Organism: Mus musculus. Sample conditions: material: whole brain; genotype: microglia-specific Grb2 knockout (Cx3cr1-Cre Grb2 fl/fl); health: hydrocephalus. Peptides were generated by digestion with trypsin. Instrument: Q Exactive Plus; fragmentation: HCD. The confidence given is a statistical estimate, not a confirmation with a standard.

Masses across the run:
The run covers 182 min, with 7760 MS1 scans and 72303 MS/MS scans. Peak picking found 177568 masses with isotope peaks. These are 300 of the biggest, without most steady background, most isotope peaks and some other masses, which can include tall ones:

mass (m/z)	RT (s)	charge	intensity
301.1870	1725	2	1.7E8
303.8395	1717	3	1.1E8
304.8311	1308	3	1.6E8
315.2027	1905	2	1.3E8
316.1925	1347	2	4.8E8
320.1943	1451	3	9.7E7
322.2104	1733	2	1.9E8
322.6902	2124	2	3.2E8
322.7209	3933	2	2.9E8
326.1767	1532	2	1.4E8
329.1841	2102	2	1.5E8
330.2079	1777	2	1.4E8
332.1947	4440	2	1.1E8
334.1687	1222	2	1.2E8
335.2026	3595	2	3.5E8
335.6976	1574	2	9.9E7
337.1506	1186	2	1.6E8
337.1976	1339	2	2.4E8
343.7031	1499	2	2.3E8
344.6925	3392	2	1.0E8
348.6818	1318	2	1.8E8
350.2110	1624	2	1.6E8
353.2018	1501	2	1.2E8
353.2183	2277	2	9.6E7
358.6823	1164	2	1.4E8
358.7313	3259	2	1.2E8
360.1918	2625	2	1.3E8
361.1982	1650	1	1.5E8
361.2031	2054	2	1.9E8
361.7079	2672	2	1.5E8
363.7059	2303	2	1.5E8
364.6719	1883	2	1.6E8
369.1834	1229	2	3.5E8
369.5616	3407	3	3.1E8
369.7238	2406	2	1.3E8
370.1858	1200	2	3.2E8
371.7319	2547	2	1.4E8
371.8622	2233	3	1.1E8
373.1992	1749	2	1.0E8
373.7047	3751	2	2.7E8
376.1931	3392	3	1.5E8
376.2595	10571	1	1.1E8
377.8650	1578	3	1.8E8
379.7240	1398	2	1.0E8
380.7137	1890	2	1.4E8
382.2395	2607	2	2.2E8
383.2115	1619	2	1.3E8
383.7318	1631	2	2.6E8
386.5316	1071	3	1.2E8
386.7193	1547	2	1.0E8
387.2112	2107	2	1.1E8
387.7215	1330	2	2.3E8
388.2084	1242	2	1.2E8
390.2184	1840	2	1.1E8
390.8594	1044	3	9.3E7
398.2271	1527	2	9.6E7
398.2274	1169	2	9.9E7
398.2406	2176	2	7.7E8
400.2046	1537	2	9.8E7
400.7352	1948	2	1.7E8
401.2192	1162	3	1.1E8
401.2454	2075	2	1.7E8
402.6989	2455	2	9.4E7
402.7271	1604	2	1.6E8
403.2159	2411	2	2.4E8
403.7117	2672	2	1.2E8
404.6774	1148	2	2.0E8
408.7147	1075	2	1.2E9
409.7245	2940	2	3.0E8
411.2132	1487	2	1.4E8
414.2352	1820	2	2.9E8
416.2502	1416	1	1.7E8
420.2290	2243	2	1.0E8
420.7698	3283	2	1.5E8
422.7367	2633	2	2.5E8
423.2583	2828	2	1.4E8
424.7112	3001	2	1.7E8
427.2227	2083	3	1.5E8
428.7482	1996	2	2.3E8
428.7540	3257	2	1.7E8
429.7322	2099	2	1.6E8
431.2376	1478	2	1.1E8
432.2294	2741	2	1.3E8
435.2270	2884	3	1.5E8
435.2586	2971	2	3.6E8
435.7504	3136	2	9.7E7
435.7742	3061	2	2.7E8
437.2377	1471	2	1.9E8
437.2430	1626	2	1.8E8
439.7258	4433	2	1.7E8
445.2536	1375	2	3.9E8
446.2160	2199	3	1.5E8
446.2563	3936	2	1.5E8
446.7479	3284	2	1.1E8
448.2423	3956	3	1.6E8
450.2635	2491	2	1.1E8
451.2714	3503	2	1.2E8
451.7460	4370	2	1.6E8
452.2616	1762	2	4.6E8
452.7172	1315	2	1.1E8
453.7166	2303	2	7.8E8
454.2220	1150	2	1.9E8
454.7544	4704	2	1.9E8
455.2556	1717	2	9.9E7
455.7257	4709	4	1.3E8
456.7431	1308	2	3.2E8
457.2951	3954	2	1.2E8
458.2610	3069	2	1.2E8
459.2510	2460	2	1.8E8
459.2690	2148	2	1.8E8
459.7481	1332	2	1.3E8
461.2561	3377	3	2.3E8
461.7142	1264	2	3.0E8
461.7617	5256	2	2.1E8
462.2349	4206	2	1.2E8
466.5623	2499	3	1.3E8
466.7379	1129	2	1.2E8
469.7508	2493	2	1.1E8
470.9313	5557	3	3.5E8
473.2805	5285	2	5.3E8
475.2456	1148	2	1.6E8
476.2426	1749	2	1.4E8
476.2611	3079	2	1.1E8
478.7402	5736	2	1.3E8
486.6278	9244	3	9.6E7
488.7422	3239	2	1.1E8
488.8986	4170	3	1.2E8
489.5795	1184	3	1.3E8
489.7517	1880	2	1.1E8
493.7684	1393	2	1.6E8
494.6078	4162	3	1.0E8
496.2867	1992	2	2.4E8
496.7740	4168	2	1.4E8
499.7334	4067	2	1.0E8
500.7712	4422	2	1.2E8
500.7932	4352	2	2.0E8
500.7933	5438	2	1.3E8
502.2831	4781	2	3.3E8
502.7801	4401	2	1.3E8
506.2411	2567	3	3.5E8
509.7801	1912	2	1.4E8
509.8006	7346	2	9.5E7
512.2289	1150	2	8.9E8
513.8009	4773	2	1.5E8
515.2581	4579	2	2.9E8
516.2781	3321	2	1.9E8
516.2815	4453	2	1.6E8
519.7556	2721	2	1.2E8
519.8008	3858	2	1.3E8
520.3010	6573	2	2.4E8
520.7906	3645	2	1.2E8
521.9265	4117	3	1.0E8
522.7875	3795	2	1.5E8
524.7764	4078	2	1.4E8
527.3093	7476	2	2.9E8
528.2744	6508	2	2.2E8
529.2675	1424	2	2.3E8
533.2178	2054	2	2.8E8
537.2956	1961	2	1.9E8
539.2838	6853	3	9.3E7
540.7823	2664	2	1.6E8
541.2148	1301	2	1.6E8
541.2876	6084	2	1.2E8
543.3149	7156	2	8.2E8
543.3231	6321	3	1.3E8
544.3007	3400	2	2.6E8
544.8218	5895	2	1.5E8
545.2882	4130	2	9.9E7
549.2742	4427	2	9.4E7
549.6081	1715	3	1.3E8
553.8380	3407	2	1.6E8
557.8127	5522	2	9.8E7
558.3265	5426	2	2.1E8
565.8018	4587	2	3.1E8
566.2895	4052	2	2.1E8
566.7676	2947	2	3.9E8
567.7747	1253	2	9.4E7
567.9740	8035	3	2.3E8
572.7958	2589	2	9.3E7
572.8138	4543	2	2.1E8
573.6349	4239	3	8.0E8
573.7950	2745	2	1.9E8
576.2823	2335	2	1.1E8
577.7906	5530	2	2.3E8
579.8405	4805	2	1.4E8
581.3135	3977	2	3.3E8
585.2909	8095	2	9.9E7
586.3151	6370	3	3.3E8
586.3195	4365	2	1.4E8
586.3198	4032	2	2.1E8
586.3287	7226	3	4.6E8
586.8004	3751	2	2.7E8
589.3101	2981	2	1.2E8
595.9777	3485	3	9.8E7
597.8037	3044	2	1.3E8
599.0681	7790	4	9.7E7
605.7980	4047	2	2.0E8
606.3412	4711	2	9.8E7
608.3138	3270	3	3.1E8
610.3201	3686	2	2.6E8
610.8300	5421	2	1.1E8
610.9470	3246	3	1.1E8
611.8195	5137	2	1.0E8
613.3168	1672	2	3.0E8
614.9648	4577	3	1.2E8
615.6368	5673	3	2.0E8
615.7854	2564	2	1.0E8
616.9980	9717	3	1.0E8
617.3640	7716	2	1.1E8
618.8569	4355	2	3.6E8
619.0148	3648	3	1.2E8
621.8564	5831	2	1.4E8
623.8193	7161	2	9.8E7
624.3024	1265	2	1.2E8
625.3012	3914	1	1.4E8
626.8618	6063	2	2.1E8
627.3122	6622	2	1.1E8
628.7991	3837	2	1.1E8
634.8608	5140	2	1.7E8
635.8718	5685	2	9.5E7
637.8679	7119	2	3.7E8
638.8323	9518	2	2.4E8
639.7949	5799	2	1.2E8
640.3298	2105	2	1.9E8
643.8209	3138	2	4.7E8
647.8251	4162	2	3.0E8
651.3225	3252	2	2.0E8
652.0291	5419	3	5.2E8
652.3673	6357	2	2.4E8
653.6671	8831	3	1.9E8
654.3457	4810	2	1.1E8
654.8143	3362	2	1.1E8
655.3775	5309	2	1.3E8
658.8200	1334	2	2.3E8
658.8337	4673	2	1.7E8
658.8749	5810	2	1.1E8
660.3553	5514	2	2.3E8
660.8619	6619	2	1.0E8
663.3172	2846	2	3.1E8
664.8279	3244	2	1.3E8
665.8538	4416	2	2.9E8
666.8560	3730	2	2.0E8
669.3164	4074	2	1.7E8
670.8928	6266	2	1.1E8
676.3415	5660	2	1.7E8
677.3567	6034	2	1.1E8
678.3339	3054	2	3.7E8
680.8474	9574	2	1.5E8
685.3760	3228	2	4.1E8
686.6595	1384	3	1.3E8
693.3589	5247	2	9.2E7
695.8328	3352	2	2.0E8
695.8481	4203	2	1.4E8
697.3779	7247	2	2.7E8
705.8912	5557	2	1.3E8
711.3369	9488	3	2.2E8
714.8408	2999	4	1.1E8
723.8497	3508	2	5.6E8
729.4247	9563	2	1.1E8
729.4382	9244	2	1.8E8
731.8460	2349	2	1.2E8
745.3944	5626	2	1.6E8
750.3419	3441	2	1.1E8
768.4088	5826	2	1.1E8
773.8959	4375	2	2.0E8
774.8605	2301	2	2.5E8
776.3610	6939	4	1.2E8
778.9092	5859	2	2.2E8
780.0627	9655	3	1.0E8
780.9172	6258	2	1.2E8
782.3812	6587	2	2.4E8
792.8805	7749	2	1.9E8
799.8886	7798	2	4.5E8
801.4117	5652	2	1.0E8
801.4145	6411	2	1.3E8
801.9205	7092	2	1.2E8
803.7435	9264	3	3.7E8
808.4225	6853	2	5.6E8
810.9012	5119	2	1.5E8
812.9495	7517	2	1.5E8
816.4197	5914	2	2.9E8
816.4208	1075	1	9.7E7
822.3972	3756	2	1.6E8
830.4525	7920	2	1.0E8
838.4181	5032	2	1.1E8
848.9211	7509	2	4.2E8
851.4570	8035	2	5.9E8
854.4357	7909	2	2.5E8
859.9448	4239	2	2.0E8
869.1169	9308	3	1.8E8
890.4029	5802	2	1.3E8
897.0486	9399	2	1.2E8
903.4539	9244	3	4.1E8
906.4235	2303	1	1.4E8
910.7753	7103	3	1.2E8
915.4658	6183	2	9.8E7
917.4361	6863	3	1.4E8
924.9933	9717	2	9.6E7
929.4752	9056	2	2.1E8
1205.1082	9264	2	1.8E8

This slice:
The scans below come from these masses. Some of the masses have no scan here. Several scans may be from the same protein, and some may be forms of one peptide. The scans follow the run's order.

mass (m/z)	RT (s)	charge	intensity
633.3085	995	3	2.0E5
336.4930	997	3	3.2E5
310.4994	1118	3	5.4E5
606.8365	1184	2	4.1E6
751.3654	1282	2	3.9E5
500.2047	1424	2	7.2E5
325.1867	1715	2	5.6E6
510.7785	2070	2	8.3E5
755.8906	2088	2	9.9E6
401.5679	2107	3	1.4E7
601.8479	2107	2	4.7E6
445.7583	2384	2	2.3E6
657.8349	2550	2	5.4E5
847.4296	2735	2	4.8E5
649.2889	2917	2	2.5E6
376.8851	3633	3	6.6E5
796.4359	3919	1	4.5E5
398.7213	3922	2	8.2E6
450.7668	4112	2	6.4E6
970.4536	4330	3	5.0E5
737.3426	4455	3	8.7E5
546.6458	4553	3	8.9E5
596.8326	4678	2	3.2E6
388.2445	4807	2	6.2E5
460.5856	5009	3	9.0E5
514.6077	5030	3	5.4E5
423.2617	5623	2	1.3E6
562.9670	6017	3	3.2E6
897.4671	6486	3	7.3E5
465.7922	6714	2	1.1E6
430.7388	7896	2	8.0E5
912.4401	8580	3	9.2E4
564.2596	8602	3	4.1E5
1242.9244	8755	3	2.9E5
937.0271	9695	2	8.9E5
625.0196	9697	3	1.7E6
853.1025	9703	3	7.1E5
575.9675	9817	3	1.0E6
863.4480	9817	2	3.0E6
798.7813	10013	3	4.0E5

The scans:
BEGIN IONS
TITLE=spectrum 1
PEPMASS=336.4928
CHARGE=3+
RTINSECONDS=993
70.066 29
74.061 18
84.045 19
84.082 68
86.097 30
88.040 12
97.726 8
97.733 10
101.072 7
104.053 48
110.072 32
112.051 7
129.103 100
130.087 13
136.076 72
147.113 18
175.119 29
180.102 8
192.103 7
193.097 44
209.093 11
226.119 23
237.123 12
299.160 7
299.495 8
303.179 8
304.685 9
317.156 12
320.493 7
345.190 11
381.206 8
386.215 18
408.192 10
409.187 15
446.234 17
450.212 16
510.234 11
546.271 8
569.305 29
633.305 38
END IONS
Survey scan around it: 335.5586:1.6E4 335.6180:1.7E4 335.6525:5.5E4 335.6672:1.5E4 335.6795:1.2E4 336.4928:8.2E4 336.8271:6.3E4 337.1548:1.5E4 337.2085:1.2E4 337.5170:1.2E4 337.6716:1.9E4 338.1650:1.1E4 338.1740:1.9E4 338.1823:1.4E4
Peak labels: 70.07: P immonium; 74.06: y1(2+); 84.05: Q-17 immonium; 84.08: K-17 immonium; 88.04: D immonium; 101.07: Q immonium; 104.05: M immonium; 129.10: y1-18; 130.09: y1-17; 147.11: y1; 317.16: y5(2+); 381.21: y6(2+); 408.19: y3; 569.31: y5-64; 633.31: y5
Plausible peptides: {"MDKPQNM(ox)K": 0.99}
Source protein: Calcium-dependent secretion activator 1 (Cadps, Q80TJ1)

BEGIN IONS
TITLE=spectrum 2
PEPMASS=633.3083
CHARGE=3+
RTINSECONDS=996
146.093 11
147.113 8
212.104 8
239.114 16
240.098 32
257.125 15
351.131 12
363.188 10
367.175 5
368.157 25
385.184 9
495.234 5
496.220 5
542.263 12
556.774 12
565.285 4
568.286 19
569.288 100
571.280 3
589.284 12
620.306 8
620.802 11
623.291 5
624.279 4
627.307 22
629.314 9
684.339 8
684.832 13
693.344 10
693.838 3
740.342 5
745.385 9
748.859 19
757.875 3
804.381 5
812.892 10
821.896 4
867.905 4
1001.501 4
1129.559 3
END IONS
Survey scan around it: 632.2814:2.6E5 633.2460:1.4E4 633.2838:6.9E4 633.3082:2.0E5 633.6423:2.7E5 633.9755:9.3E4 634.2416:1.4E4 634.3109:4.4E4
Peak labels: 147.11: y1; 239.11: b2-18; 240.10: b2-17; 257.13: b2; 363.19: y3; 367.18: b3-18; 368.16: b3-17; 385.18: b3; 495.23: b4-18; 496.22: b4-17; 556.77: y9-17(2+); 565.29: y9(2+); 589.28: y5; 620.31: y10-18(2+); 620.80: y10-17(2+); 623.29: b5-18; 624.28: b5-17; 627.31: prec-18(3+); 629.31: y10(2+); 684.34: y11-18(2+); 684.83: y11-17(2+); 693.34: y11(2+); 745.39: y6; 748.86: y12-17(2+); 812.89: y13-17(2+); 1001.50: y8; 1129.56: y9
Plausible peptides: {"QQQQQQQQQRPESEK": 0.99}
Source protein: ATP-dependent RNA helicase DHX29 (Dhx29, Q6PGC1)

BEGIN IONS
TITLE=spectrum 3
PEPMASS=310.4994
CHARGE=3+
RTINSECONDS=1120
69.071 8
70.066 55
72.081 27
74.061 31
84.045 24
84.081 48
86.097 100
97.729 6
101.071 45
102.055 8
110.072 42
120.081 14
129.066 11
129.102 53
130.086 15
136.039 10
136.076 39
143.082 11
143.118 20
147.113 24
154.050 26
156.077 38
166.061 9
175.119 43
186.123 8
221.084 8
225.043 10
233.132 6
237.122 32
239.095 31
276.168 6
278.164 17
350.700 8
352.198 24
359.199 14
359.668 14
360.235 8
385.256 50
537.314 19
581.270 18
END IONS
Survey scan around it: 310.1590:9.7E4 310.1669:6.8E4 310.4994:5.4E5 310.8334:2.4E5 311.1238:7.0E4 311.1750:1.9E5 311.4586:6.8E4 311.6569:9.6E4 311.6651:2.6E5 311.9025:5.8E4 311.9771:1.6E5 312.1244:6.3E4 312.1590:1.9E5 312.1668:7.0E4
Peak labels: 70.07: P immonium; 72.08: V immonium; 74.06: T immonium; 84.08: K-17 immonium; 101.07: a2; 110.07: H immonium; 129.07: b2; 136.08: Y immonium; 156.08: y1; 352.20: y3; 537.31: y5
Plausible peptides: {"GATYGKPVH": 0.50, "something unlisted": 0.50}
Source protein: Large ribosomal subunit protein eL15 (Rpl15, Q9CZM2), if the peptide is right

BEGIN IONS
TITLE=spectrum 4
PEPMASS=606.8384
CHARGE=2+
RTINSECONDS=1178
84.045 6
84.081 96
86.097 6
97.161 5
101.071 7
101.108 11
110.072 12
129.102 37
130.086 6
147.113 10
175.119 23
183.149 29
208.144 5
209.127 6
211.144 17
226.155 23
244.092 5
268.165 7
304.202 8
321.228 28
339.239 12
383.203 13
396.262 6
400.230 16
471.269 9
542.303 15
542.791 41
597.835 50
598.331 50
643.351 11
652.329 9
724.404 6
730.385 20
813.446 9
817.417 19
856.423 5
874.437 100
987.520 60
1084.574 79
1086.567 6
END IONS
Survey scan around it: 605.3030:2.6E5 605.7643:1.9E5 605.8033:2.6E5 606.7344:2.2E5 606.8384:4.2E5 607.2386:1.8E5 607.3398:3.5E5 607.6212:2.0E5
Peak labels: 84.05: Q-17 immonium; 84.08: K-17 immonium; 86.10: L/I immonium; 101.07: Q immonium; 101.11: a1; 175.12: y1; 183.15: int. PL-28; 208.14: b2-18; 209.13: b2-17; 211.14: int. PL; 226.16: b2; 268.17: int. PLG; 321.23: b3-18; 339.24: b3; 383.20: y3-17; 396.26: b4; 400.23: y3; 471.27: y4; 542.30: y5; 542.79: y11(2+); 597.84: prec-18(2+); 598.33: prec-17(2+); 643.35: y6; 724.40: b8-18; 730.39: y7; 813.45: b9; 817.42: y8; 856.42: y9-18; 874.44: y9; 987.52: y10; 1084.57: y11
Plausible peptides: {"KPLGSSTAAPQR": 0.90}
Source protein: Microtubule-associated protein RP/EB family member 1 (Mapre1, Q61166)

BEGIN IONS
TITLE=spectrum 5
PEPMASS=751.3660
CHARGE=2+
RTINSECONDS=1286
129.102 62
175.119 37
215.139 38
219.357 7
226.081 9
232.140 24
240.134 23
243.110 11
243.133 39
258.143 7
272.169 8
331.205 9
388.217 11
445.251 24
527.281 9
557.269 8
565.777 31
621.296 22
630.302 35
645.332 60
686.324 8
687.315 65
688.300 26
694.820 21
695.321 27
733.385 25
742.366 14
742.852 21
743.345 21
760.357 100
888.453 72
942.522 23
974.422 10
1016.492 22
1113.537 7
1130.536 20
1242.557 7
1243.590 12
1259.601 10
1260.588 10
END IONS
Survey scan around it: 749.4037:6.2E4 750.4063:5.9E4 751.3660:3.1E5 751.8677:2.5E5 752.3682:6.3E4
Peak labels: 175.12: y1; 215.14: a2; 232.14: y2; 243.11: int. NQ; 243.13: b2; 331.21: y3; 445.25: y4; 557.27: y5-17; 565.78: y10(2+); 621.30: y11-18(2+); 630.30: y11(2+); 645.33: y6; 686.32: y12-17(2+); 694.82: y12(2+); 695.32: y12(2+) M+1; 742.37: b6; 742.85: prec-17(2+); 743.35: y7-17; 760.36: y7; 888.45: y8; 1016.49: y9; 1113.54: y10-17; 1130.54: y10; 1242.56: y11-17; 1259.60: y11
Plausible peptides: {"IEENQKDAENVGR": 0.99}
Source protein: Calcium-dependent secretion activator 1 (Cadps, Q80TJ1)

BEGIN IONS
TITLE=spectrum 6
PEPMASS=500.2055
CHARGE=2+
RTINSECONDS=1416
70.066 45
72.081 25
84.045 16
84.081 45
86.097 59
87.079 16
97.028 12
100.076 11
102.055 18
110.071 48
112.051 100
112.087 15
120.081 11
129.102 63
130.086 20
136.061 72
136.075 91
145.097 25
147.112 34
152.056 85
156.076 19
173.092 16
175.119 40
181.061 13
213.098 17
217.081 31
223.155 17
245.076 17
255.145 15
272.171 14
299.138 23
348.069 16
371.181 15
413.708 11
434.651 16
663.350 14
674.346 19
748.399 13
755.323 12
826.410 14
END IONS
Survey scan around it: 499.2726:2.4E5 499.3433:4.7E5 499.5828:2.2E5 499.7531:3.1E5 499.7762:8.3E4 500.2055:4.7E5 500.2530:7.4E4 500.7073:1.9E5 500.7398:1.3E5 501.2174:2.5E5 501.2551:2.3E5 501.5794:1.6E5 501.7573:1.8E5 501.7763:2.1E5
Peak labels: 84.05: E-18 immonium; 86.10: L/I immonium; 102.06: E immonium; 110.07: H immonium; 156.08: y1; 213.10: y2; 217.08: a2; 245.08: b2; 755.32: y7
Plausible peptides: {"DEDAENLGH": 0.40, "something unlisted": 0.60}
Source protein: Sodium/potassium-transporting ATPase subunit beta-2 (Atp1b2, P14231), if the peptide is right

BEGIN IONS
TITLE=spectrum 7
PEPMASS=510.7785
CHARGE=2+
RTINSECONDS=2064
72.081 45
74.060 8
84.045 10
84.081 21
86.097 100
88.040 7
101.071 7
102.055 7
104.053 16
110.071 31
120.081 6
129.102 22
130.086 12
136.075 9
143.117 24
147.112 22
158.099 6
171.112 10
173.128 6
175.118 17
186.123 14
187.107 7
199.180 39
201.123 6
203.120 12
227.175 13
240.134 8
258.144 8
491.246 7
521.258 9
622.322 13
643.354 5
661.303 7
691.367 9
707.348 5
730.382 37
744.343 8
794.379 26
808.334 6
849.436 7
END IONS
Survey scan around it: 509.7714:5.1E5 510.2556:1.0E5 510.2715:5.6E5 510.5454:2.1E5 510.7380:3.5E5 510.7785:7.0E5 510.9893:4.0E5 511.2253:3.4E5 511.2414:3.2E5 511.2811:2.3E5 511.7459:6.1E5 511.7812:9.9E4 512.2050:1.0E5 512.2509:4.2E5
Peak labels: 72.08: V immonium; 84.05: Q-17 immonium; 86.10: L/I immonium; 101.07: Q immonium; 104.05: M immonium; 173.13: int. LS-28; 175.12: y1; 187.11: int. SV; 199.18: a2; 201.12: int. LS; 227.18: b2; 643.35: y6-64; 707.35: y6; 730.38: y7-64; 794.38: y7
Plausible peptides: {"ILSSVQAM(ox)R": 0.99}
Source protein: Ephrin type-A receptor 4 (Epha4, Q03137)

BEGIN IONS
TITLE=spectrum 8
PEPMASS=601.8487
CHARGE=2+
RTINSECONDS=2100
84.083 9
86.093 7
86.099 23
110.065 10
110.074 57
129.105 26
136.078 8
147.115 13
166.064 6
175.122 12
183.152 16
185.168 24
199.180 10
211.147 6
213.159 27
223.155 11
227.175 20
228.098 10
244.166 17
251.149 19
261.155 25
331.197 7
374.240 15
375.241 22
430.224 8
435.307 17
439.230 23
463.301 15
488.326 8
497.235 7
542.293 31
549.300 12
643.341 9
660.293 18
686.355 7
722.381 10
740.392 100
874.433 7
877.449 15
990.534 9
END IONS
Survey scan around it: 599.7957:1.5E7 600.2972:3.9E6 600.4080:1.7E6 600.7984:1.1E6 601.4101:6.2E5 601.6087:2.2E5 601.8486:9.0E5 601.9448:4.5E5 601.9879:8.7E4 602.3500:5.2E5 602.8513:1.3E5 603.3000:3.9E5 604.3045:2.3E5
Peak labels: 147.12: y1; 185.17: a2; 199.18: int. IL-28; 213.16: b2; 223.16: int. LH-28; 227.18: int. IL; 244.17: y2; 251.15: int. LH; 331.20: y3; 430.22: y8-18(2+); 435.31: a4; 439.23: y8(2+); 463.30: b4; 497.24: int. PTPNS; 542.29: y5; 643.34: y6; 722.38: y7-18; 740.39: y7; 877.45: y8; 990.53: y9
Plausible peptides: {"VILHPTPNSPK": 0.99}
Source protein: Calcium-dependent secretion activator 1 (Cadps, Q80TJ1)

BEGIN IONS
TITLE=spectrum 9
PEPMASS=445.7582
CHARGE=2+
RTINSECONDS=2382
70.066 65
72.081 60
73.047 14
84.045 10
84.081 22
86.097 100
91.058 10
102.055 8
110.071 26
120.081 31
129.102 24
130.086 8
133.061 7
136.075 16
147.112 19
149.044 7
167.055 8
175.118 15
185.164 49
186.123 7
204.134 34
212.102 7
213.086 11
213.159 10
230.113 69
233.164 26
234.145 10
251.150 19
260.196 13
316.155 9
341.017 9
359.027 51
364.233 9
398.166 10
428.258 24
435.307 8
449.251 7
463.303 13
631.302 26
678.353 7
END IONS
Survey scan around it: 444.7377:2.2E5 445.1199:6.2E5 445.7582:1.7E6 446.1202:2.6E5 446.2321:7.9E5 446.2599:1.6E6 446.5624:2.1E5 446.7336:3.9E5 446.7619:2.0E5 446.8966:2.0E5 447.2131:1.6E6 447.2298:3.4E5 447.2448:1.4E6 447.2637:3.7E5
Against scan 8, this peptide measures about 312.18 Da lighter. Recurring here: that scan's b2 and b4. Shifted by that mass: scan 8's y5 to 230.11 (y2 here), y9 to 678.35 (y6 here).
Peak labels: 70.07: P immonium; 72.08: V immonium; 86.10: L/I immonium; 110.07: H immonium; 133.06: y1; 185.16: a2; 212.10: y2-18; 213.09: y2-17; 213.16: b2; 230.11: y2; 251.15: int. LH; 364.23: int. ILH; 435.31: a4; 449.25: int. LHPT; 463.30: b4; 678.35: y6
Plausible peptides: {"VILHPTPN": 0.95}
Source protein: Calcium-dependent secretion activator 1 (Cadps, Q80TJ1)

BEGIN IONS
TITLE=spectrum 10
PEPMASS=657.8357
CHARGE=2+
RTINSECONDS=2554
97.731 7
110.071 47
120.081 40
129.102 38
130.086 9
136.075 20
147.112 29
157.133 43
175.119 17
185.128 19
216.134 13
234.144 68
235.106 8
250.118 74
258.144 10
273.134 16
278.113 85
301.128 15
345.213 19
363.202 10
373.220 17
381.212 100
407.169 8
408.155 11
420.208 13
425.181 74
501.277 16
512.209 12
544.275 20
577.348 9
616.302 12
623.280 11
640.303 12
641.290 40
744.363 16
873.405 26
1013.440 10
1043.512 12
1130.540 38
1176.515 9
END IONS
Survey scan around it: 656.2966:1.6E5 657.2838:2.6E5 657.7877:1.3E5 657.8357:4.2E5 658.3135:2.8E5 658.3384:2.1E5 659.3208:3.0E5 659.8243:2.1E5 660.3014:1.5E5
Peak labels: 157.13: a2; 175.12: y1; 185.13: b2; 258.14: int. ISG; 373.22: y3; 501.28: y4; 616.30: y5; 744.36: y6; 873.41: y7; 1043.51: y9; 1130.54: y10
Plausible peptides: {"AISGLEQDQPTR": 0.99}
Source protein: Zinc finger protein ZPR1 (Zpr1, Q62384)

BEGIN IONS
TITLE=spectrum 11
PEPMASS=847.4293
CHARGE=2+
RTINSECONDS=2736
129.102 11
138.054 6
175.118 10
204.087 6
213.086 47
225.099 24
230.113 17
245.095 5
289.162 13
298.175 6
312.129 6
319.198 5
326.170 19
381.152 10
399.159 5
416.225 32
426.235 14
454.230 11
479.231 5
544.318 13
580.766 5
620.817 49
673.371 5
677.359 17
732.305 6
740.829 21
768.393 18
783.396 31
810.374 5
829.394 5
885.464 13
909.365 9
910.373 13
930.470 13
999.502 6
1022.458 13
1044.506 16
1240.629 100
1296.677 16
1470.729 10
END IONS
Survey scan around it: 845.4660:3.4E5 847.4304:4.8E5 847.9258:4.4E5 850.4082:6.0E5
Peak labels: 175.12: y1; 213.09: int. PD; 326.17: int. PDL; 416.23: y4; 426.24: a5; 454.23: b5; 544.32: y5; 620.82: y11(2+); 677.36: y12(2+); 783.40: y14(2+); 930.47: y8; 1044.51: y9; 1240.63: y11
Plausible peptides: {"GAPDLPVNQEEKPGSR": 0.99}
Source protein: Capping protein inhibiting regulator of actin like (Cracdl, E9Q3M9)

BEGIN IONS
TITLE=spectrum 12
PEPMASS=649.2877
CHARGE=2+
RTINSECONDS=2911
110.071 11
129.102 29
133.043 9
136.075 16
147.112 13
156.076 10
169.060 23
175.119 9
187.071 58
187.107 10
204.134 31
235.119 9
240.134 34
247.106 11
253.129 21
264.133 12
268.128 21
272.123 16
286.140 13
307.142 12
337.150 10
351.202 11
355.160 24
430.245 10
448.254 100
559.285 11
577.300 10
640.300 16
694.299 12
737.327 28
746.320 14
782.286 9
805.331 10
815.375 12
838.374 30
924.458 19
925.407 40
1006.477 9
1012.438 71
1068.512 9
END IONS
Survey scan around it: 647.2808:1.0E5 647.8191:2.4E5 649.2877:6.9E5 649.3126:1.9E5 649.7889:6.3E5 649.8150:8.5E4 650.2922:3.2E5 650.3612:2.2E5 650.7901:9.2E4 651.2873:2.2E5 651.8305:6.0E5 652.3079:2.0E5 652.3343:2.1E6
Peak labels: 129.10: y1-18; 133.04: C(cam) immonium; 147.11: y1; 169.06: b2-18; 187.07: b2; 187.11: y2-17; 204.13: y2; 268.13: b3-18; 286.14: b3; 351.20: y3; 355.16: b4-18; 430.25: y4-18; 448.25: y4; 559.29: y5-18; 577.30: y5; 737.33: y6; 838.37: y7; 925.41: y8; 1012.44: y9
Plausible peptides: {"EGVSSTC(cam)EPFGK": 0.99}
Source protein: Synaptosomal-associated protein 47 (Snap47, Q8R570)

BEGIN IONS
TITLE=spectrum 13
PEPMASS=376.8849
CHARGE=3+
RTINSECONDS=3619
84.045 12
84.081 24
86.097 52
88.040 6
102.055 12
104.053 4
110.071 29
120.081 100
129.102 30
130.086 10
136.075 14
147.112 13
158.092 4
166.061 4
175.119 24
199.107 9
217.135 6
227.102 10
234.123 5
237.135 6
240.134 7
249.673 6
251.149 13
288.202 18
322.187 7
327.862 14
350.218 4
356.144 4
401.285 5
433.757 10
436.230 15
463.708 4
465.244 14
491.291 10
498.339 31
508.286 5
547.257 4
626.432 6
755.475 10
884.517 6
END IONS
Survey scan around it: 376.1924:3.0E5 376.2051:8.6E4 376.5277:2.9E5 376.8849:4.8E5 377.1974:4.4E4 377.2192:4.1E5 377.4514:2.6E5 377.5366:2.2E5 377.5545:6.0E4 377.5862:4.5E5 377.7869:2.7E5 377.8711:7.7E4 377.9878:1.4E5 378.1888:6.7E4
Peak labels: 84.05: E-18 immonium; 84.08: K-17 immonium; 86.10: L/I immonium; 102.06: E immonium; 120.08: F immonium; 158.09: y1-17; 175.12: y1; 199.11: int. PE-28; 217.14: a2; 227.10: int. PE; 249.67: y4(2+); 288.20: y2; 327.86: y8(3+); 356.14: int. PEE; 401.29: y3; 433.76: y7-18(2+); 491.29: y8(2+); 498.34: y4; 626.43: y5; 755.48: y6; 884.52: y7
Plausible peptides: {"FPEEKPLLR": 0.99}
Source protein: Isoform 3 of Protein NDRG4 (Ndrg4, Q8BTG7-3) (or a close relative)

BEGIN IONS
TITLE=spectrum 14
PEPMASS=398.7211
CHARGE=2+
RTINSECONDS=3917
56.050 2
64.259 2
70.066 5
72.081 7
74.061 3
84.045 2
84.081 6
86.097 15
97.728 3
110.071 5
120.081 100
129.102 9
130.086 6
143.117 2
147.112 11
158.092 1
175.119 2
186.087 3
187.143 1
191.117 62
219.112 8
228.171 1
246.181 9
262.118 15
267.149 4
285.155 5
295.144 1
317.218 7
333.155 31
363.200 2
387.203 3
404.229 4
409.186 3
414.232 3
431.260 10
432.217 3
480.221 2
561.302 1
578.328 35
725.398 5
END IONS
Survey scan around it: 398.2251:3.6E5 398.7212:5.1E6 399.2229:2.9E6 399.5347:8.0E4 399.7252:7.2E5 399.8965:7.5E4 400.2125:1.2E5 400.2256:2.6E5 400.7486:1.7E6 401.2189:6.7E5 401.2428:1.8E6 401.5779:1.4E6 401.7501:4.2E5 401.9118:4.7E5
Peak labels: 72.08: V immonium; 84.08: K-17 immonium; 120.08: F immonium; 129.10: y1-18; 130.09: y1-17; 147.11: y1; 158.09: int. NA-28; 186.09: int. NA; 191.12: a2; 219.11: b2; 228.17: y2-18; 246.18: y2; 262.12: int. FN; 267.15: int. FF-28; 285.16: int. NAV; 295.14: int. FF; 317.22: y3; 333.16: int. FNA; 363.20: y6(2+); 409.19: int. FFN; 414.23: y4-17; 431.26: y4; 480.22: b4; 561.30: y5-17; 578.33: y5; 725.40: y6
Plausible peptides: {"AFFNAVK": 0.99}
Source protein: Calcium-dependent secretion activator 1 (Cadps, Q80TJ1)

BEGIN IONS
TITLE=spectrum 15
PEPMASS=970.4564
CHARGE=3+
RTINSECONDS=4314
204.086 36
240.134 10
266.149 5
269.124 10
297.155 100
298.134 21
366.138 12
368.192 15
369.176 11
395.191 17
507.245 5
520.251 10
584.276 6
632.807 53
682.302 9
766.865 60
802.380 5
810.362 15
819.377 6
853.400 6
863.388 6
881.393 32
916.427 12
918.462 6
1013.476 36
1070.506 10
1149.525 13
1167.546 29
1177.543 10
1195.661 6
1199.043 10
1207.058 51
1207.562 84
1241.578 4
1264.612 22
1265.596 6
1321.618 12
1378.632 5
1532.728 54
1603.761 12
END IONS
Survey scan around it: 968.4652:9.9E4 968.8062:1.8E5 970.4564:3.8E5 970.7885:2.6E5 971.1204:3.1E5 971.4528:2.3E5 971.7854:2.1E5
Peak labels: 240.13: int. APA; 266.15: int. PPA; 269.12: int. PGGG; 297.16: int. PAQ; 298.13: b3; 368.19: int. APAQ; 369.18: b4; 395.19: int. PPAE; 507.25: y9(2+); 584.28: y11(2+); 632.81: y12(2+); 766.87: y16(2+); 802.38: y17(2+); 819.38: y7; 916.43: y8; 1013.48: y9; 1070.51: y10; 1149.53: y11-18; 1167.55: y11; 1207.06: y26(2+); 1207.56: y26(2+) M+1; 1264.61: y12; 1321.62: y13; 1378.63: y14; 1532.73: y16; 1603.76: y17
Plausible peptides: {"(ac)-SAPAQPPAEGTEGAAPGGGPPGPPPNMTSNR": 0.90}
Source protein: Vesicle-associated membrane protein 1 (Vamp1, Q62442)

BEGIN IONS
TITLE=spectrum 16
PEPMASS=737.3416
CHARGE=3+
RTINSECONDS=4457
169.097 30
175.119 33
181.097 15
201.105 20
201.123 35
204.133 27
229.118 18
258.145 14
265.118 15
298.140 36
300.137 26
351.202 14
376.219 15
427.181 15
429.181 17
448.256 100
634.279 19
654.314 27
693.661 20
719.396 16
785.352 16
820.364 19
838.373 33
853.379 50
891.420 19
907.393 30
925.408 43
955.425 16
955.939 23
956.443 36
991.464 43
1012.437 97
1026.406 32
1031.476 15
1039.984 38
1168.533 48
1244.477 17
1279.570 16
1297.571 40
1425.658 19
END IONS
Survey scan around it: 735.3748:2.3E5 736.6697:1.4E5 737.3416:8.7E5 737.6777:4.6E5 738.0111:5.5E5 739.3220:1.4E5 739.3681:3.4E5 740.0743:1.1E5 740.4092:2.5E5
Against scan 12, this peptide measures about 912.44 Da heavier. Recurring here: that scan's y2, y3, y4, y7, y8 and y9.
Peak labels: 169.10: int. PA; 201.11: a2; 204.13: y2; 258.15: int. KE; 298.14: int. PAE; 300.14: b3; 351.20: y3; 427.18: int. PAEE; 429.18: b4; 448.26: y4; 693.66: y19(3+); 785.35: b7; 820.36: y7-18; 838.37: y7; 891.42: y16(2+); 907.39: y8-18; 925.41: y8; 955.94: y17(2+); 956.44: y17(2+) M+1; 991.46: y18(2+); 1012.44: y9; 1031.48: y19-17(2+); 1039.98: y19(2+); 1168.53: y11; 1279.57: y12-18; 1297.57: y12; 1425.66: y13
Plausible peptides: {"MPAEENLKEGVSSTC(cam)EPFGK": 0.99}
Source protein: Synaptosomal-associated protein 47 (Snap47, Q8R570)

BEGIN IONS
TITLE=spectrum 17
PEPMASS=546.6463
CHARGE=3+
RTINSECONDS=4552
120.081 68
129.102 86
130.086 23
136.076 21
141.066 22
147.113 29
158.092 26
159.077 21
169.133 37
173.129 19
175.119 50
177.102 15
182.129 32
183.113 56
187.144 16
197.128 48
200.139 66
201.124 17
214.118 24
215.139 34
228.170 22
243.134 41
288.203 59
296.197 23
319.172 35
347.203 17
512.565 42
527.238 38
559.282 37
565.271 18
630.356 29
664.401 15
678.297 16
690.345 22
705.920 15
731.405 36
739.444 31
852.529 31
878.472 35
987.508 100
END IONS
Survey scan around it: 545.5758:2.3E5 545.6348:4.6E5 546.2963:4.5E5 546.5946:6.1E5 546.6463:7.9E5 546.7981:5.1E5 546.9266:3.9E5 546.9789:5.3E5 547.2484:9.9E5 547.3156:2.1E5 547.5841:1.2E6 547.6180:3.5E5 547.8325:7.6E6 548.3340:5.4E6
Peak labels: 158.09: y1-17; 175.12: y1; 200.14: a2; 288.20: y2; 296.20: int. VPV; 690.35: y6; 987.51: y9
Plausible peptides: {"QVPVVKPSLGTEDLR": 0.90}
Source protein: Dystonin (Dst, Q91ZU6)

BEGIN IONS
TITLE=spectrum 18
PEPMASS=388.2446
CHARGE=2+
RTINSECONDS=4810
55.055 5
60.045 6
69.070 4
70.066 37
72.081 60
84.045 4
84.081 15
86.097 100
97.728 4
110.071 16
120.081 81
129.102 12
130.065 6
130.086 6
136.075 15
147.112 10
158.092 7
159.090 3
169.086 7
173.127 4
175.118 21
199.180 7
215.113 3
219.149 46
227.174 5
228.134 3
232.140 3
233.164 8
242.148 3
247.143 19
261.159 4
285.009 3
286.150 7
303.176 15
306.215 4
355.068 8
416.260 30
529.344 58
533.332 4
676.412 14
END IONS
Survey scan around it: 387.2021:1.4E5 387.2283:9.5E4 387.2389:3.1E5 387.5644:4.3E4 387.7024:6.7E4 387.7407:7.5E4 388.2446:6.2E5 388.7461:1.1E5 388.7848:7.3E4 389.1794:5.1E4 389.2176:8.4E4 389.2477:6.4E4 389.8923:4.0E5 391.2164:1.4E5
Peak labels: 72.08: V immonium; 86.10: L/I immonium; 120.08: F immonium; 158.09: y1-17; 175.12: y1; 199.18: int. LL-28; 215.11: y2-17; 219.15: a2; 227.17: int. LL; 232.14: y2; 233.16: int. FL-28; 242.15: int. LAG; 247.14: b2; 261.16: int. FL; 286.15: y3-17; 303.18: y3; 416.26: y4; 529.34: y5; 676.41: y6
Plausible peptides: {"VFLLAGR": 0.99}
Source protein: Tubby protein (Tub, P50586) (or a close relative)

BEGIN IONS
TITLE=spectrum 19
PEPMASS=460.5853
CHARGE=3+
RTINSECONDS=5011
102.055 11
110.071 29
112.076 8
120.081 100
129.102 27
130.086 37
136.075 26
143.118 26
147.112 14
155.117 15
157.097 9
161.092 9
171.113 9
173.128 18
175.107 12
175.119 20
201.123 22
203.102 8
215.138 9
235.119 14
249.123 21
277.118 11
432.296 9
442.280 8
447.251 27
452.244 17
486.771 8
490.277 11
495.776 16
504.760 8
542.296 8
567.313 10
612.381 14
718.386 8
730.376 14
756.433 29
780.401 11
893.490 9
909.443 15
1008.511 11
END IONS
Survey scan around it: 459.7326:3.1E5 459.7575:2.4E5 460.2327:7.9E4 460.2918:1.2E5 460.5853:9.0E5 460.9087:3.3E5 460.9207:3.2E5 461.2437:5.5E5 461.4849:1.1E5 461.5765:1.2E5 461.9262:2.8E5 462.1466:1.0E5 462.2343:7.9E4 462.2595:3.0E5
Peak labels: 102.06: E immonium; 110.07: H immonium; 120.08: F immonium; 175.12: y1; 235.12: int. PH; 249.12: a2; 277.12: b2; 447.25: y8(2+); 486.77: y9-18(2+); 495.78: y9(2+); 612.38: y5; 756.43: y7; 893.49: y8
Plausible peptides: {"FELPHGSPQLVR": 0.99}
Source protein: Kinase suppressor of Ras 1 (Ksr1, Q61097)
Probably co-isolated: TTGIVETHFTFK, 3+, precursor 460.91. Ions: 147.11: y1; 203.10: b2; 542.30: y4; 780.40: y6; 909.44: y7; 1008.51: y8

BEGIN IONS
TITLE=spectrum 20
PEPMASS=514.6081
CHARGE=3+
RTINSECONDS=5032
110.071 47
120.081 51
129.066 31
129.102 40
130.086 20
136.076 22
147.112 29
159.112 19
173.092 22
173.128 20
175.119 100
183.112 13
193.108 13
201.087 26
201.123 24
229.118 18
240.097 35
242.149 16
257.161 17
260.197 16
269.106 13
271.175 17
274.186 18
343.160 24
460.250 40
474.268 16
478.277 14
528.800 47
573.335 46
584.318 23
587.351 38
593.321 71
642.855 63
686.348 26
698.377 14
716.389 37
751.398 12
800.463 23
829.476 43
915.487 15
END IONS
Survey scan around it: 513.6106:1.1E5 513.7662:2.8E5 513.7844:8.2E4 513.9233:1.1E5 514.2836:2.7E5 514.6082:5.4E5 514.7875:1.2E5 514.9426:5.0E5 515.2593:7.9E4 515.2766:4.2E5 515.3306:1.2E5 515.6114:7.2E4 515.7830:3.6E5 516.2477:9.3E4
Peak labels: 175.12: y1; 240.10: b2-18; 478.28: y7(2+); 528.80: y8(2+); 584.32: y9-18(2+); 593.32: y9(2+); 642.86: y10(2+); 698.38: y11-17(2+)
Plausible peptides: {"EQVETLRPWIDR": 0.90}
Source protein: Dystonin (Dst, Q91ZU6)
Probably co-isolated: LDNLLGEVR, 2+, precursor 514.79. Ions: 229.12: b2; 274.19: y2; 343.16: b3; 460.25: y4; 573.34: y5; 800.46: y7; 915.49: y8

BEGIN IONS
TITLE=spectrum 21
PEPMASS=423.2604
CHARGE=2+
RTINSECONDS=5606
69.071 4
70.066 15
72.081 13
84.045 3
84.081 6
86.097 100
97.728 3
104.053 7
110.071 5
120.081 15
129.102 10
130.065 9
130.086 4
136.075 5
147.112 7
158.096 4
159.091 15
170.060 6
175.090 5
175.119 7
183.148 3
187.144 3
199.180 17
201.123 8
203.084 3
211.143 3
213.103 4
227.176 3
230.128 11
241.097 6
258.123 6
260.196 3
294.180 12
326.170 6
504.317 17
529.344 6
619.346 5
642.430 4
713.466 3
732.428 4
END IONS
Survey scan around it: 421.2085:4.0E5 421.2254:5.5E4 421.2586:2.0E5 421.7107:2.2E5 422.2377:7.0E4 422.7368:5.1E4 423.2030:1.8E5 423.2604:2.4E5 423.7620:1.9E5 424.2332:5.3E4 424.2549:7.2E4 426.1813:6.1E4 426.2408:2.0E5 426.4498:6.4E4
Peak labels: 84.08: K-17 immonium; 86.10: L/I immonium; 104.05: M immonium; 129.10: y1-18; 130.09: y1-17; 147.11: y1; 199.18: a2; 227.18: b2; 260.20: y2; 619.35: y5; 732.43: y6
Plausible peptides: {"LILMDLK": 0.45, "LPDLFIK": 0.10, "something unlisted": 0.45}
More than one peptide fits the precursor and some of the fragments.

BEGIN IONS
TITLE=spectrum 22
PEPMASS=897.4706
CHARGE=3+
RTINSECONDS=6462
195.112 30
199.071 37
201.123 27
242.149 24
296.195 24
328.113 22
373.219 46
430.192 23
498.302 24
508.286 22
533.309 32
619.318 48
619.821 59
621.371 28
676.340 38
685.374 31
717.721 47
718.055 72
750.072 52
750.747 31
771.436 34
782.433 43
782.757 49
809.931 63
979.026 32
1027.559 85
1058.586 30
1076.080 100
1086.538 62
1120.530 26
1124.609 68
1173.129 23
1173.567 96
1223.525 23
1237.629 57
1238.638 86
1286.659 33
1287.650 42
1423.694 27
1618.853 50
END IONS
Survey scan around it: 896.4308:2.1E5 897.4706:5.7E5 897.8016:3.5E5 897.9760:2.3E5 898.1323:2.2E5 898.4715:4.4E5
Peak labels: 199.07: b2-18; 328.11: b3-18; 373.22: y3; 533.31: int. PPPLQ; 771.44: y7; 809.93: y15(2+); 979.03: y18(2+); 1027.56: y19(2+); 1058.59: y10; 1076.08: y20(2+); 1124.61: y21(2+); 1173.13: y22(2+); 1618.85: y15
Plausible peptides: {"(ac)-SSEPPPPPLQPPTHQTSVGLLDTPR": 0.90}
Source protein: Calcium-regulated heat stable protein 1 (Carhsp1, Q9CR86)

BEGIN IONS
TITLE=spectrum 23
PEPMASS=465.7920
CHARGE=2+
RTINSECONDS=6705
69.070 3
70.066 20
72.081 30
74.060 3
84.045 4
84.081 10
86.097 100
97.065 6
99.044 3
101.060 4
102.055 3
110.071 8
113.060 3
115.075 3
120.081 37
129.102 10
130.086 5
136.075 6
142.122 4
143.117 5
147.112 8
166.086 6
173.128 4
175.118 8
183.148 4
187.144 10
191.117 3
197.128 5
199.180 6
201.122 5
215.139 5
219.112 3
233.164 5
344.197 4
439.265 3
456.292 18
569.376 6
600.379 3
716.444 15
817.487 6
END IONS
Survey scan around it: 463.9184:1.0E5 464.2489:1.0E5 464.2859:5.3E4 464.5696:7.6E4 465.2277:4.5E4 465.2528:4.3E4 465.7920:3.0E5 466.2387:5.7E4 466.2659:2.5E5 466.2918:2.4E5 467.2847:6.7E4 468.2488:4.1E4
Peak labels: 70.07: P immonium; 74.06: T immonium; 86.10: L/I immonium; 120.08: F immonium; 175.12: y1; 187.14: a2; 197.13: b2-18; 215.14: b2; 344.20: b3-18; 439.27: y4-17; 456.29: y4; 569.38: y5; 716.44: y6; 817.49: y7
Plausible peptides: {"ITFLPLAR": 0.99}
Source protein: Kinase suppressor of Ras 1 (Ksr1, Q61097)

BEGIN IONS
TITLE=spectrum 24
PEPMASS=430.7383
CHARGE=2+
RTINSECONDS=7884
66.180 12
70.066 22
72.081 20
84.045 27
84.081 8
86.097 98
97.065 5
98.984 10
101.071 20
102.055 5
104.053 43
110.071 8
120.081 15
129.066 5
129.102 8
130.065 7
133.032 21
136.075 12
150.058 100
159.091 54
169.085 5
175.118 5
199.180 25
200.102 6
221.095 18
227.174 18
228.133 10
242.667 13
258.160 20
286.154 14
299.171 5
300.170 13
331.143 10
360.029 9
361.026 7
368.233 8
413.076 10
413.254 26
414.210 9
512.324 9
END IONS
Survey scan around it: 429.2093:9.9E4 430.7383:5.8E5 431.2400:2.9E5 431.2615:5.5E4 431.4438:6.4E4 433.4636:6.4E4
Peak labels: 72.08: V immonium; 84.05: Q-17 immonium; 86.10: L/I immonium; 101.07: Q immonium; 104.05: M immonium; 150.06: y1; 159.09: W immonium; 199.18: a2; 200.10: int. QA; 221.10: y2; 227.17: b2; 228.13: int. VQ; 258.16: int. WV-28; 286.15: int. WV; 299.17: int. VQA; 300.17: int. LW; 331.14: y3-18; 413.25: b3; 414.21: int. WVQ; 512.32: b4
Plausible peptides: {"ILWVQAM": 0.95}
Source protein: Calcium-dependent secretion activator 1 (Cadps, Q80TJ1) (or a close relative)

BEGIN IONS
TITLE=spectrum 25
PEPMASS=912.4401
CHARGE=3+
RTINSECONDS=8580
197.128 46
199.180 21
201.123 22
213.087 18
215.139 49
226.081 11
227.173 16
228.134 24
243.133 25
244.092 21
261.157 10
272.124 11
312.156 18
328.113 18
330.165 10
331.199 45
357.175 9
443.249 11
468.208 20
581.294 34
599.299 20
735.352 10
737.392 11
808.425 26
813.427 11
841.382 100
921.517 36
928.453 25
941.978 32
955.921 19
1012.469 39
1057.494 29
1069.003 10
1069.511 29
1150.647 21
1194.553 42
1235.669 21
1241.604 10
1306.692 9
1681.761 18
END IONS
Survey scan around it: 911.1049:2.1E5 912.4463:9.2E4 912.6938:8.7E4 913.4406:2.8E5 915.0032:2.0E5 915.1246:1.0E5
Peak labels: 213.09: int. DP; 215.14: a2; 226.08: int. EN-18; 228.13: int. NL; 243.13: b2; 244.09: int. EN; 328.11: int. DPD; 357.18: int. IEN; 468.21: b4-18; 581.29: b5-18; 599.30: b5; 735.35: y11(2+); 813.43: y6; 841.38: y13(2+); 928.45: y7; 955.92: y15(2+); 1012.47: y16(2+); 1057.49: y8; 1069.00: y17(2+); 1194.55: y9; 1681.76: y13
Plausible peptides: {"EIENLILNDPDFQHEDYNFLTR": 0.90}
Source protein: Peroxisomal acyl-coenzyme A oxidase 1 (Acox1, Q9R0H0)

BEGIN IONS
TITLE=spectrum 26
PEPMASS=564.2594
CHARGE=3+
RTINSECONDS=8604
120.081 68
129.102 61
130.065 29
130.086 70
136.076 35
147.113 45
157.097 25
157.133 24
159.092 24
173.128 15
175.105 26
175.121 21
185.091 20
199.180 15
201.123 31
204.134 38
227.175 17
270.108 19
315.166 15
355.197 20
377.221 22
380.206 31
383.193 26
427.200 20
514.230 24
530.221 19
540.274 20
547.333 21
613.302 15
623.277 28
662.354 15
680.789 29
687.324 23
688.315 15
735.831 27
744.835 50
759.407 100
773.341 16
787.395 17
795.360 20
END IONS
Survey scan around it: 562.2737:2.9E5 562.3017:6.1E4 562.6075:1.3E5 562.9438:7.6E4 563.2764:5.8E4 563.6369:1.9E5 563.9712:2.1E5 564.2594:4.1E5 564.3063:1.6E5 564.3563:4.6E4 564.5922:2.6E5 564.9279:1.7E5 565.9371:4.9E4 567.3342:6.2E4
Peak labels: 120.08: F immonium; 129.10: y1-18; 130.09: y1-17; 147.11: y1; 159.09: W immonium; 175.11: a2; 185.09: b2-18; 204.13: y2; 315.17: y3-18; 687.32: y11(2+); 735.83: y12-18(2+); 744.84: y12(2+); 795.36: y13(2+)
Plausible peptides: {"TTDIFQTVDLWEGK with a calcium ion in place of two protons (+37.947 Da) (unlocalised)": 0.40, "something unlisted": 0.60}
Source protein: Transgelin-3 (Tagln3, Q9R1Q8) (or a close relative), if the peptide is right

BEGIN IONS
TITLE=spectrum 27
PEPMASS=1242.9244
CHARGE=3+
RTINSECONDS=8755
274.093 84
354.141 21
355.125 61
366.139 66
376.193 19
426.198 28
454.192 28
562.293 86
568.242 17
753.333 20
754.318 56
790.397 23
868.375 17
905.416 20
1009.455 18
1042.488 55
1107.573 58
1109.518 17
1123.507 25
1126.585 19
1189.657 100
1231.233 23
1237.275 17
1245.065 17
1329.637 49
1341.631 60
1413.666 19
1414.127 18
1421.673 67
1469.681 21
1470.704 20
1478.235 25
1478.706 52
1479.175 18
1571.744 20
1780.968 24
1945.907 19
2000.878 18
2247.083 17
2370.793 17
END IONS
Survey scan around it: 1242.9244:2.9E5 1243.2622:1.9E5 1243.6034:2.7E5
Peak labels: 354.14: b3-18; 355.13: b3-17; 376.19: y3; 454.19: b4-17; 562.29: y5; 568.24: b5-17; 753.33: b6-18; 754.32: b6-17; 790.40: y7; 905.42: y8; 1042.49: y9; 1109.52: b10-17; 1123.51: y21(2+); 1341.63: y12; 1421.67: y27(2+); 1469.68: y13; 1478.24: y28(2+)
Plausible peptides: {"QQDVNWLGQGLIQSAAANTC(cam)TQGLEHDLDSVNSR isolated at M+1": 0.70, "QQDVNWLGQGLIQ(deam)SAAANTC(cam)TQGLEHDLDSVNSR": 0.10, "QQDVNWLGQGLIQSAAAN(deam)TC(cam)TQGLEHDLDSVNSR": 0.05, "something unlisted": 0.15}
Either deamidation, or the instrument picked a heavier isotope.
Source protein: Dystonin (Dst, Q91ZU6)

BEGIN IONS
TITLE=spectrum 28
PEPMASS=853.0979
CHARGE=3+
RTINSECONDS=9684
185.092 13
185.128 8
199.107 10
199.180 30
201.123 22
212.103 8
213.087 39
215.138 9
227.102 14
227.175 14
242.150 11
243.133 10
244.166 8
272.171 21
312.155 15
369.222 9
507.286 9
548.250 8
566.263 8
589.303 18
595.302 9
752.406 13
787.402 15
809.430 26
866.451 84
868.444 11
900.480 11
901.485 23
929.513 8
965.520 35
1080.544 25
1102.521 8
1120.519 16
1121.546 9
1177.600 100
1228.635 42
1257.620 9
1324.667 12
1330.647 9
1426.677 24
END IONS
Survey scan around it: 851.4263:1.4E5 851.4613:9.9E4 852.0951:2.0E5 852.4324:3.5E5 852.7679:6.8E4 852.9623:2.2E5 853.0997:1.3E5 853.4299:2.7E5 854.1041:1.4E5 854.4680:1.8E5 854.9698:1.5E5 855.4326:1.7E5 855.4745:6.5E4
Peak labels: 185.09: int. PD-28; 199.11: int. PE-28; 201.12: b2; 213.09: int. PD; 227.10: int. PE; 272.17: y2; 312.16: int. PDV; 548.25: b5-18; 566.26: b5; 589.30: y11(2+); 752.41: y6; 809.43: y7; 866.45: y8; 965.52: y9; 1080.54: y10; 1102.52: b11-18; 1177.60: y11; 1324.67: y12
Plausible peptides: {"SLFAM(ox)PETGIGLFPDVGGGYFLPR": 0.90}
Source protein: 3-hydroxyisobutyryl-CoA hydrolase, mitochondrial (Hibch, Q8QZS1)

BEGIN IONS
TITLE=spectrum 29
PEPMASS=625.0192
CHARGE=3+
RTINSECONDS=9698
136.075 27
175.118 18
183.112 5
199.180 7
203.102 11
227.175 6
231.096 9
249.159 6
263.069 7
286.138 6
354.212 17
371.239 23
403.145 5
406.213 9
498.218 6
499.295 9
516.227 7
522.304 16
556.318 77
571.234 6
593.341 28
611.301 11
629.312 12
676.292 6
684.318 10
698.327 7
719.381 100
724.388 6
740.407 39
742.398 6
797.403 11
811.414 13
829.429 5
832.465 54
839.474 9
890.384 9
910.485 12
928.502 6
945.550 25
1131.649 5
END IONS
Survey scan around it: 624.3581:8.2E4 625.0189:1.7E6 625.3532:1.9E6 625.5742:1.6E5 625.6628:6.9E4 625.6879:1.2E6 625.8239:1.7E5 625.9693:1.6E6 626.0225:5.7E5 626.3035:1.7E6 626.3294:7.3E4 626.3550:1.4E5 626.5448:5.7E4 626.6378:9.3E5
Peak labels: 136.08: Y immonium; 175.12: y1; 199.18: int. LL-28; 203.10: a2; 227.18: int. LL; 231.10: b2; 286.14: int. GDL; 354.21: y3-17; 371.24: y3; 403.15: b4; 498.22: b5-18; 499.30: y4; 516.23: b5; 556.32: y5; 611.30: b6-18; 629.31: b6; 719.38: y6; 724.39: b7-18; 742.40: b7; 811.41: b8-18; 829.43: b8; 832.47: y7; 910.49: b9-18; 928.50: b9; 945.55: y8; 1131.65: y10
Plausible peptides: {"TEGDLLLSVLLYGQPVR": 0.99}
Source protein: Tripartite motif-containing protein 3 (Trim3, Q9R1R2)
Probably co-isolated: FGVEQDVDM(ox)VFASFIR, 3+, precursor 625.97. Ions: 522.30: y4; 593.34: y5; 676.29: b6; 740.41: y6; 839.47: y7; 890.38: b8

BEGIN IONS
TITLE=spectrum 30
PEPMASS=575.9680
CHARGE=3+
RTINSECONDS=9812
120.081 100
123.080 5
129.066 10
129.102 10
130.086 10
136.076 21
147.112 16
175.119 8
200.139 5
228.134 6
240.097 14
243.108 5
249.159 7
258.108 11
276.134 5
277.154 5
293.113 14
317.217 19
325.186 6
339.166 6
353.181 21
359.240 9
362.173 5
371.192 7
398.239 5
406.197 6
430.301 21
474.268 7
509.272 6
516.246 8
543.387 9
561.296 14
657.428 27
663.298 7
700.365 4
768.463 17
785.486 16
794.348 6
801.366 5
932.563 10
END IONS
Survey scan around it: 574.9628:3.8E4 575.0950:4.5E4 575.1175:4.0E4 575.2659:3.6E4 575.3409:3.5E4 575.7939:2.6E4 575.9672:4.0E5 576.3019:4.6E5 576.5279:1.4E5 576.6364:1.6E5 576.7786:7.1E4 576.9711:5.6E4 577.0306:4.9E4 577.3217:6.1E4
Peak labels: 120.08: F immonium; 129.10: y1-18; 130.09: y1-17; 136.08: Y immonium; 147.11: y1; 200.14: int. NI-28; 228.13: int. NI; 240.10: b2-18; 243.11: int. QN; 249.16: int. LY-28; 258.11: b2; 276.13: int. FQ; 277.15: int. LY; 293.11: int. YE; 317.22: y3; 353.18: b3-18; 371.19: b3; 398.24: int. NILG; 406.20: int. LYE; 430.30: y4; 516.25: b4-18; 543.39: y5; 657.43: y6; 663.30: b5; 768.46: y7-17; 785.49: y7; 932.56: y8
Plausible peptides: {"EQLYEMFQNILGIK": 0.99}
Source protein: Calcium-dependent secretion activator 1 (Cadps, Q80TJ1)

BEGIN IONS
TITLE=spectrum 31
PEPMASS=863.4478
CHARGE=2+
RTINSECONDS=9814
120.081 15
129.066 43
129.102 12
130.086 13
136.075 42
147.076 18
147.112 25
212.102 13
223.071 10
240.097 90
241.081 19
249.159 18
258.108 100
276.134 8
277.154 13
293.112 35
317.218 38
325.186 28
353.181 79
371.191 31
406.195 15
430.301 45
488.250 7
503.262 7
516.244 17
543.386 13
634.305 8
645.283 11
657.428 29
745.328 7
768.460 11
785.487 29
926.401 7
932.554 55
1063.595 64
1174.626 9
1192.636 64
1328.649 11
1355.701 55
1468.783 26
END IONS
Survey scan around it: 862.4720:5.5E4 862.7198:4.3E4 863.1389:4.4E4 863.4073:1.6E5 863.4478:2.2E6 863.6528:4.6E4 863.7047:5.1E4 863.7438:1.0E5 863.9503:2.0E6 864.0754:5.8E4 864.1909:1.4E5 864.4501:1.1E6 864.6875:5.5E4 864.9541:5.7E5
Same neutral mass as scan 30, in a different charge state and at about the same time. Recurring here: scan 30's b3, y1, y3, y4, y5, y6, y7 and y8.
Peak labels: 120.08: F immonium; 129.10: y1-18; 130.09: y1-17; 136.08: Y immonium; 147.11: y1; 240.10: b2-18; 241.08: b2-17; 249.16: int. LY-28; 258.11: b2; 276.13: int. FQ; 277.15: int. LY; 293.11: int. YE; 317.22: y3; 353.18: b3-18; 371.19: b3; 406.20: int. LYE; 430.30: y4; 503.26: int. FQNI; 516.24: b4-18; 543.39: y5; 645.28: b5-18; 657.43: y6; 768.46: y7-17; 785.49: y7; 932.55: y8; 1063.60: y9; 1174.63: y10-18; 1192.64: y10; 1355.70: y11; 1468.78: y12
Plausible peptides: {"EQLYEMFQNILGIK": 0.99}
Source protein: Calcium-dependent secretion activator 1 (Cadps, Q80TJ1)

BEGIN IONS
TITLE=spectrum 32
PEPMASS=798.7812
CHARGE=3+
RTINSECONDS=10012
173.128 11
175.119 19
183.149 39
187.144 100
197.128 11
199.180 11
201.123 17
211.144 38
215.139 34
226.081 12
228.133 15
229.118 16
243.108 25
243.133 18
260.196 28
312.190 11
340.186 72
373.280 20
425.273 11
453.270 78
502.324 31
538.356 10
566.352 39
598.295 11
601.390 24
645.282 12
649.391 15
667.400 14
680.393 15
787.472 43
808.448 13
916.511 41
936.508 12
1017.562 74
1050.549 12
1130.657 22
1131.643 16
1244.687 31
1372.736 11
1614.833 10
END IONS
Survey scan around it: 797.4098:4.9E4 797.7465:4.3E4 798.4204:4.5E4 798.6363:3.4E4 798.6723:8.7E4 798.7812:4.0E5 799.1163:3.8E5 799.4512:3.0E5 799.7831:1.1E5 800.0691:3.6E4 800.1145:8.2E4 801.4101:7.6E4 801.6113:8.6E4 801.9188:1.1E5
Peak labels: 183.15: int. LP-28; 187.14: y3(2+); 197.13: b2-18; 201.12: int. VE-28; 211.14: int. LP; 215.14: b2; 228.13: int. IN; 229.12: int. VE; 243.11: int. NQ; 243.13: int. LE; 260.20: y2; 312.19: b3; 340.19: int. PLE; 373.28: y3; 425.27: b4; 453.27: int. LPLE; 502.32: y4; 566.35: int. PLELI; 601.39: y5; 649.39: b6-18; 667.40: b6; 680.39: int. PLELIN; 787.47: y6; 916.51: y7; 1017.56: y8; 1130.66: y9; 1244.69: y10; 1372.74: y11; 1614.83: y13
Plausible peptides: {"TLPLELINQQNLTEWVEILK": 0.99}
Source protein: Importin-7 (Ipo7, Q9EPL8)

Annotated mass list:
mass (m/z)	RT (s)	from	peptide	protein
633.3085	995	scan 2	QQQQQQQQQRPESEK	Dhx29
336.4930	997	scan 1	MDKPQNM(ox)K	Cadps
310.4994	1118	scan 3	GATYGKPVH (uncertain)	Rpl15, if the peptide is right
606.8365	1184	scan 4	KPLGSSTAAPQR	Mapre1
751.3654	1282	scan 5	IEENQKDAENVGR	Cadps
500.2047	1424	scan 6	DEDAENLGH (only a guess)	Atp1b2, if the peptide is right
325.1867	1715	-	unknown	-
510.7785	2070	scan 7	ILSSVQAM(ox)R	Epha4
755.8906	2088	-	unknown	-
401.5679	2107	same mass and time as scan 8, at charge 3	VILHPTPNSPK	Cadps
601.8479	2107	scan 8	VILHPTPNSPK	Cadps
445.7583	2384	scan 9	VILHPTPN	Cadps
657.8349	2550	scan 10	AISGLEQDQPTR	Zpr1
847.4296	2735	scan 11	GAPDLPVNQEEKPGSR	Cracdl
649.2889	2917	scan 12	EGVSSTC(cam)EPFGK	Snap47
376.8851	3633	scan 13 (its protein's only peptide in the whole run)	FPEEKPLLR	Ndrg4 (or a close relative) (rests on one peptide)
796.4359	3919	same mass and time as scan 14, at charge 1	AFFNAVK	Cadps
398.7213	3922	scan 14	AFFNAVK	Cadps
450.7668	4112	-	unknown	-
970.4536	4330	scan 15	(ac)-SAPAQPPAEGTEGAAPGGGPPGPPPNMTSNR	Vamp1
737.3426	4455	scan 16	MPAEENLKEGVSSTC(cam)EPFGK	Snap47
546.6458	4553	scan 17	QVPVVKPSLGTEDLR	Dst
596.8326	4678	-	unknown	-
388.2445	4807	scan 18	VFLLAGR	Tub (or a close relative)
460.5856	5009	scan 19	FELPHGSPQLVR	Ksr1
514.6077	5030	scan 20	EQVETLRPWIDR	Dst
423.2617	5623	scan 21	LILMDLK (only a guess)	-
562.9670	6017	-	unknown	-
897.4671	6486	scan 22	(ac)-SSEPPPPPLQPPTHQTSVGLLDTPR	Carhsp1
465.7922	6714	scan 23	ITFLPLAR	Ksr1
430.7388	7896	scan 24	ILWVQAM	Cadps (or a close relative)
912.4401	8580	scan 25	EIENLILNDPDFQHEDYNFLTR	Acox1
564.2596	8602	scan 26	TTDIFQTVDLWEGK, carrying a calcium ion in place of two protons (+37.947 Da) at an undetermined site (only a guess)	Tagln3 (or a close relative), if the peptide is right
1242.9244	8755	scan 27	QQDVNWLGQGLIQSAAANTC(cam)TQGLEHDLDSVNSR isolated at M+1 (uncertain)	Dst
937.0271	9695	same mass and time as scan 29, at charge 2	TEGDLLLSVLLYGQPVR	Trim3
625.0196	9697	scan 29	TEGDLLLSVLLYGQPVR	Trim3
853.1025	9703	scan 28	SLFAM(ox)PETGIGLFPDVGGGYFLPR	Hibch
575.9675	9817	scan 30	EQLYEMFQNILGIK	Cadps
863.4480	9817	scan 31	EQLYEMFQNILGIK	Cadps
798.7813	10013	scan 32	TLPLELINQQNLTEWVEILK	Ipo7

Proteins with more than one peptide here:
- Scans 1, 5, 8, 9, 14, 24, 30 and 31: 7 peptides of Calcium-dependent secretion activator 1 (Cadps, Q80TJ1). These scans cover residues 269-282, 478-488, 514-521, 589-595, 611-617 and 861-873 of its 1355 residues. 1 of the peptides could also come from a close relative.
- Scans 12 and 16: 2 peptides of Synaptosomal-associated protein 47 (Snap47, Q8R570). These scans cover residues 186-205 of its 413 residues.
- Scans 17, 20 and 27: 3 peptides of Dystonin (Dst, Q91ZU6). These scans cover residues 4325-4339, 4893-4904 and 5270-5303 of its 7393 residues.
- Scans 19 and 23: 2 peptides of Kinase suppressor of Ras 1 (Ksr1, Q61097). These scans cover residues 314-325 and 379-386 of its 873 residues.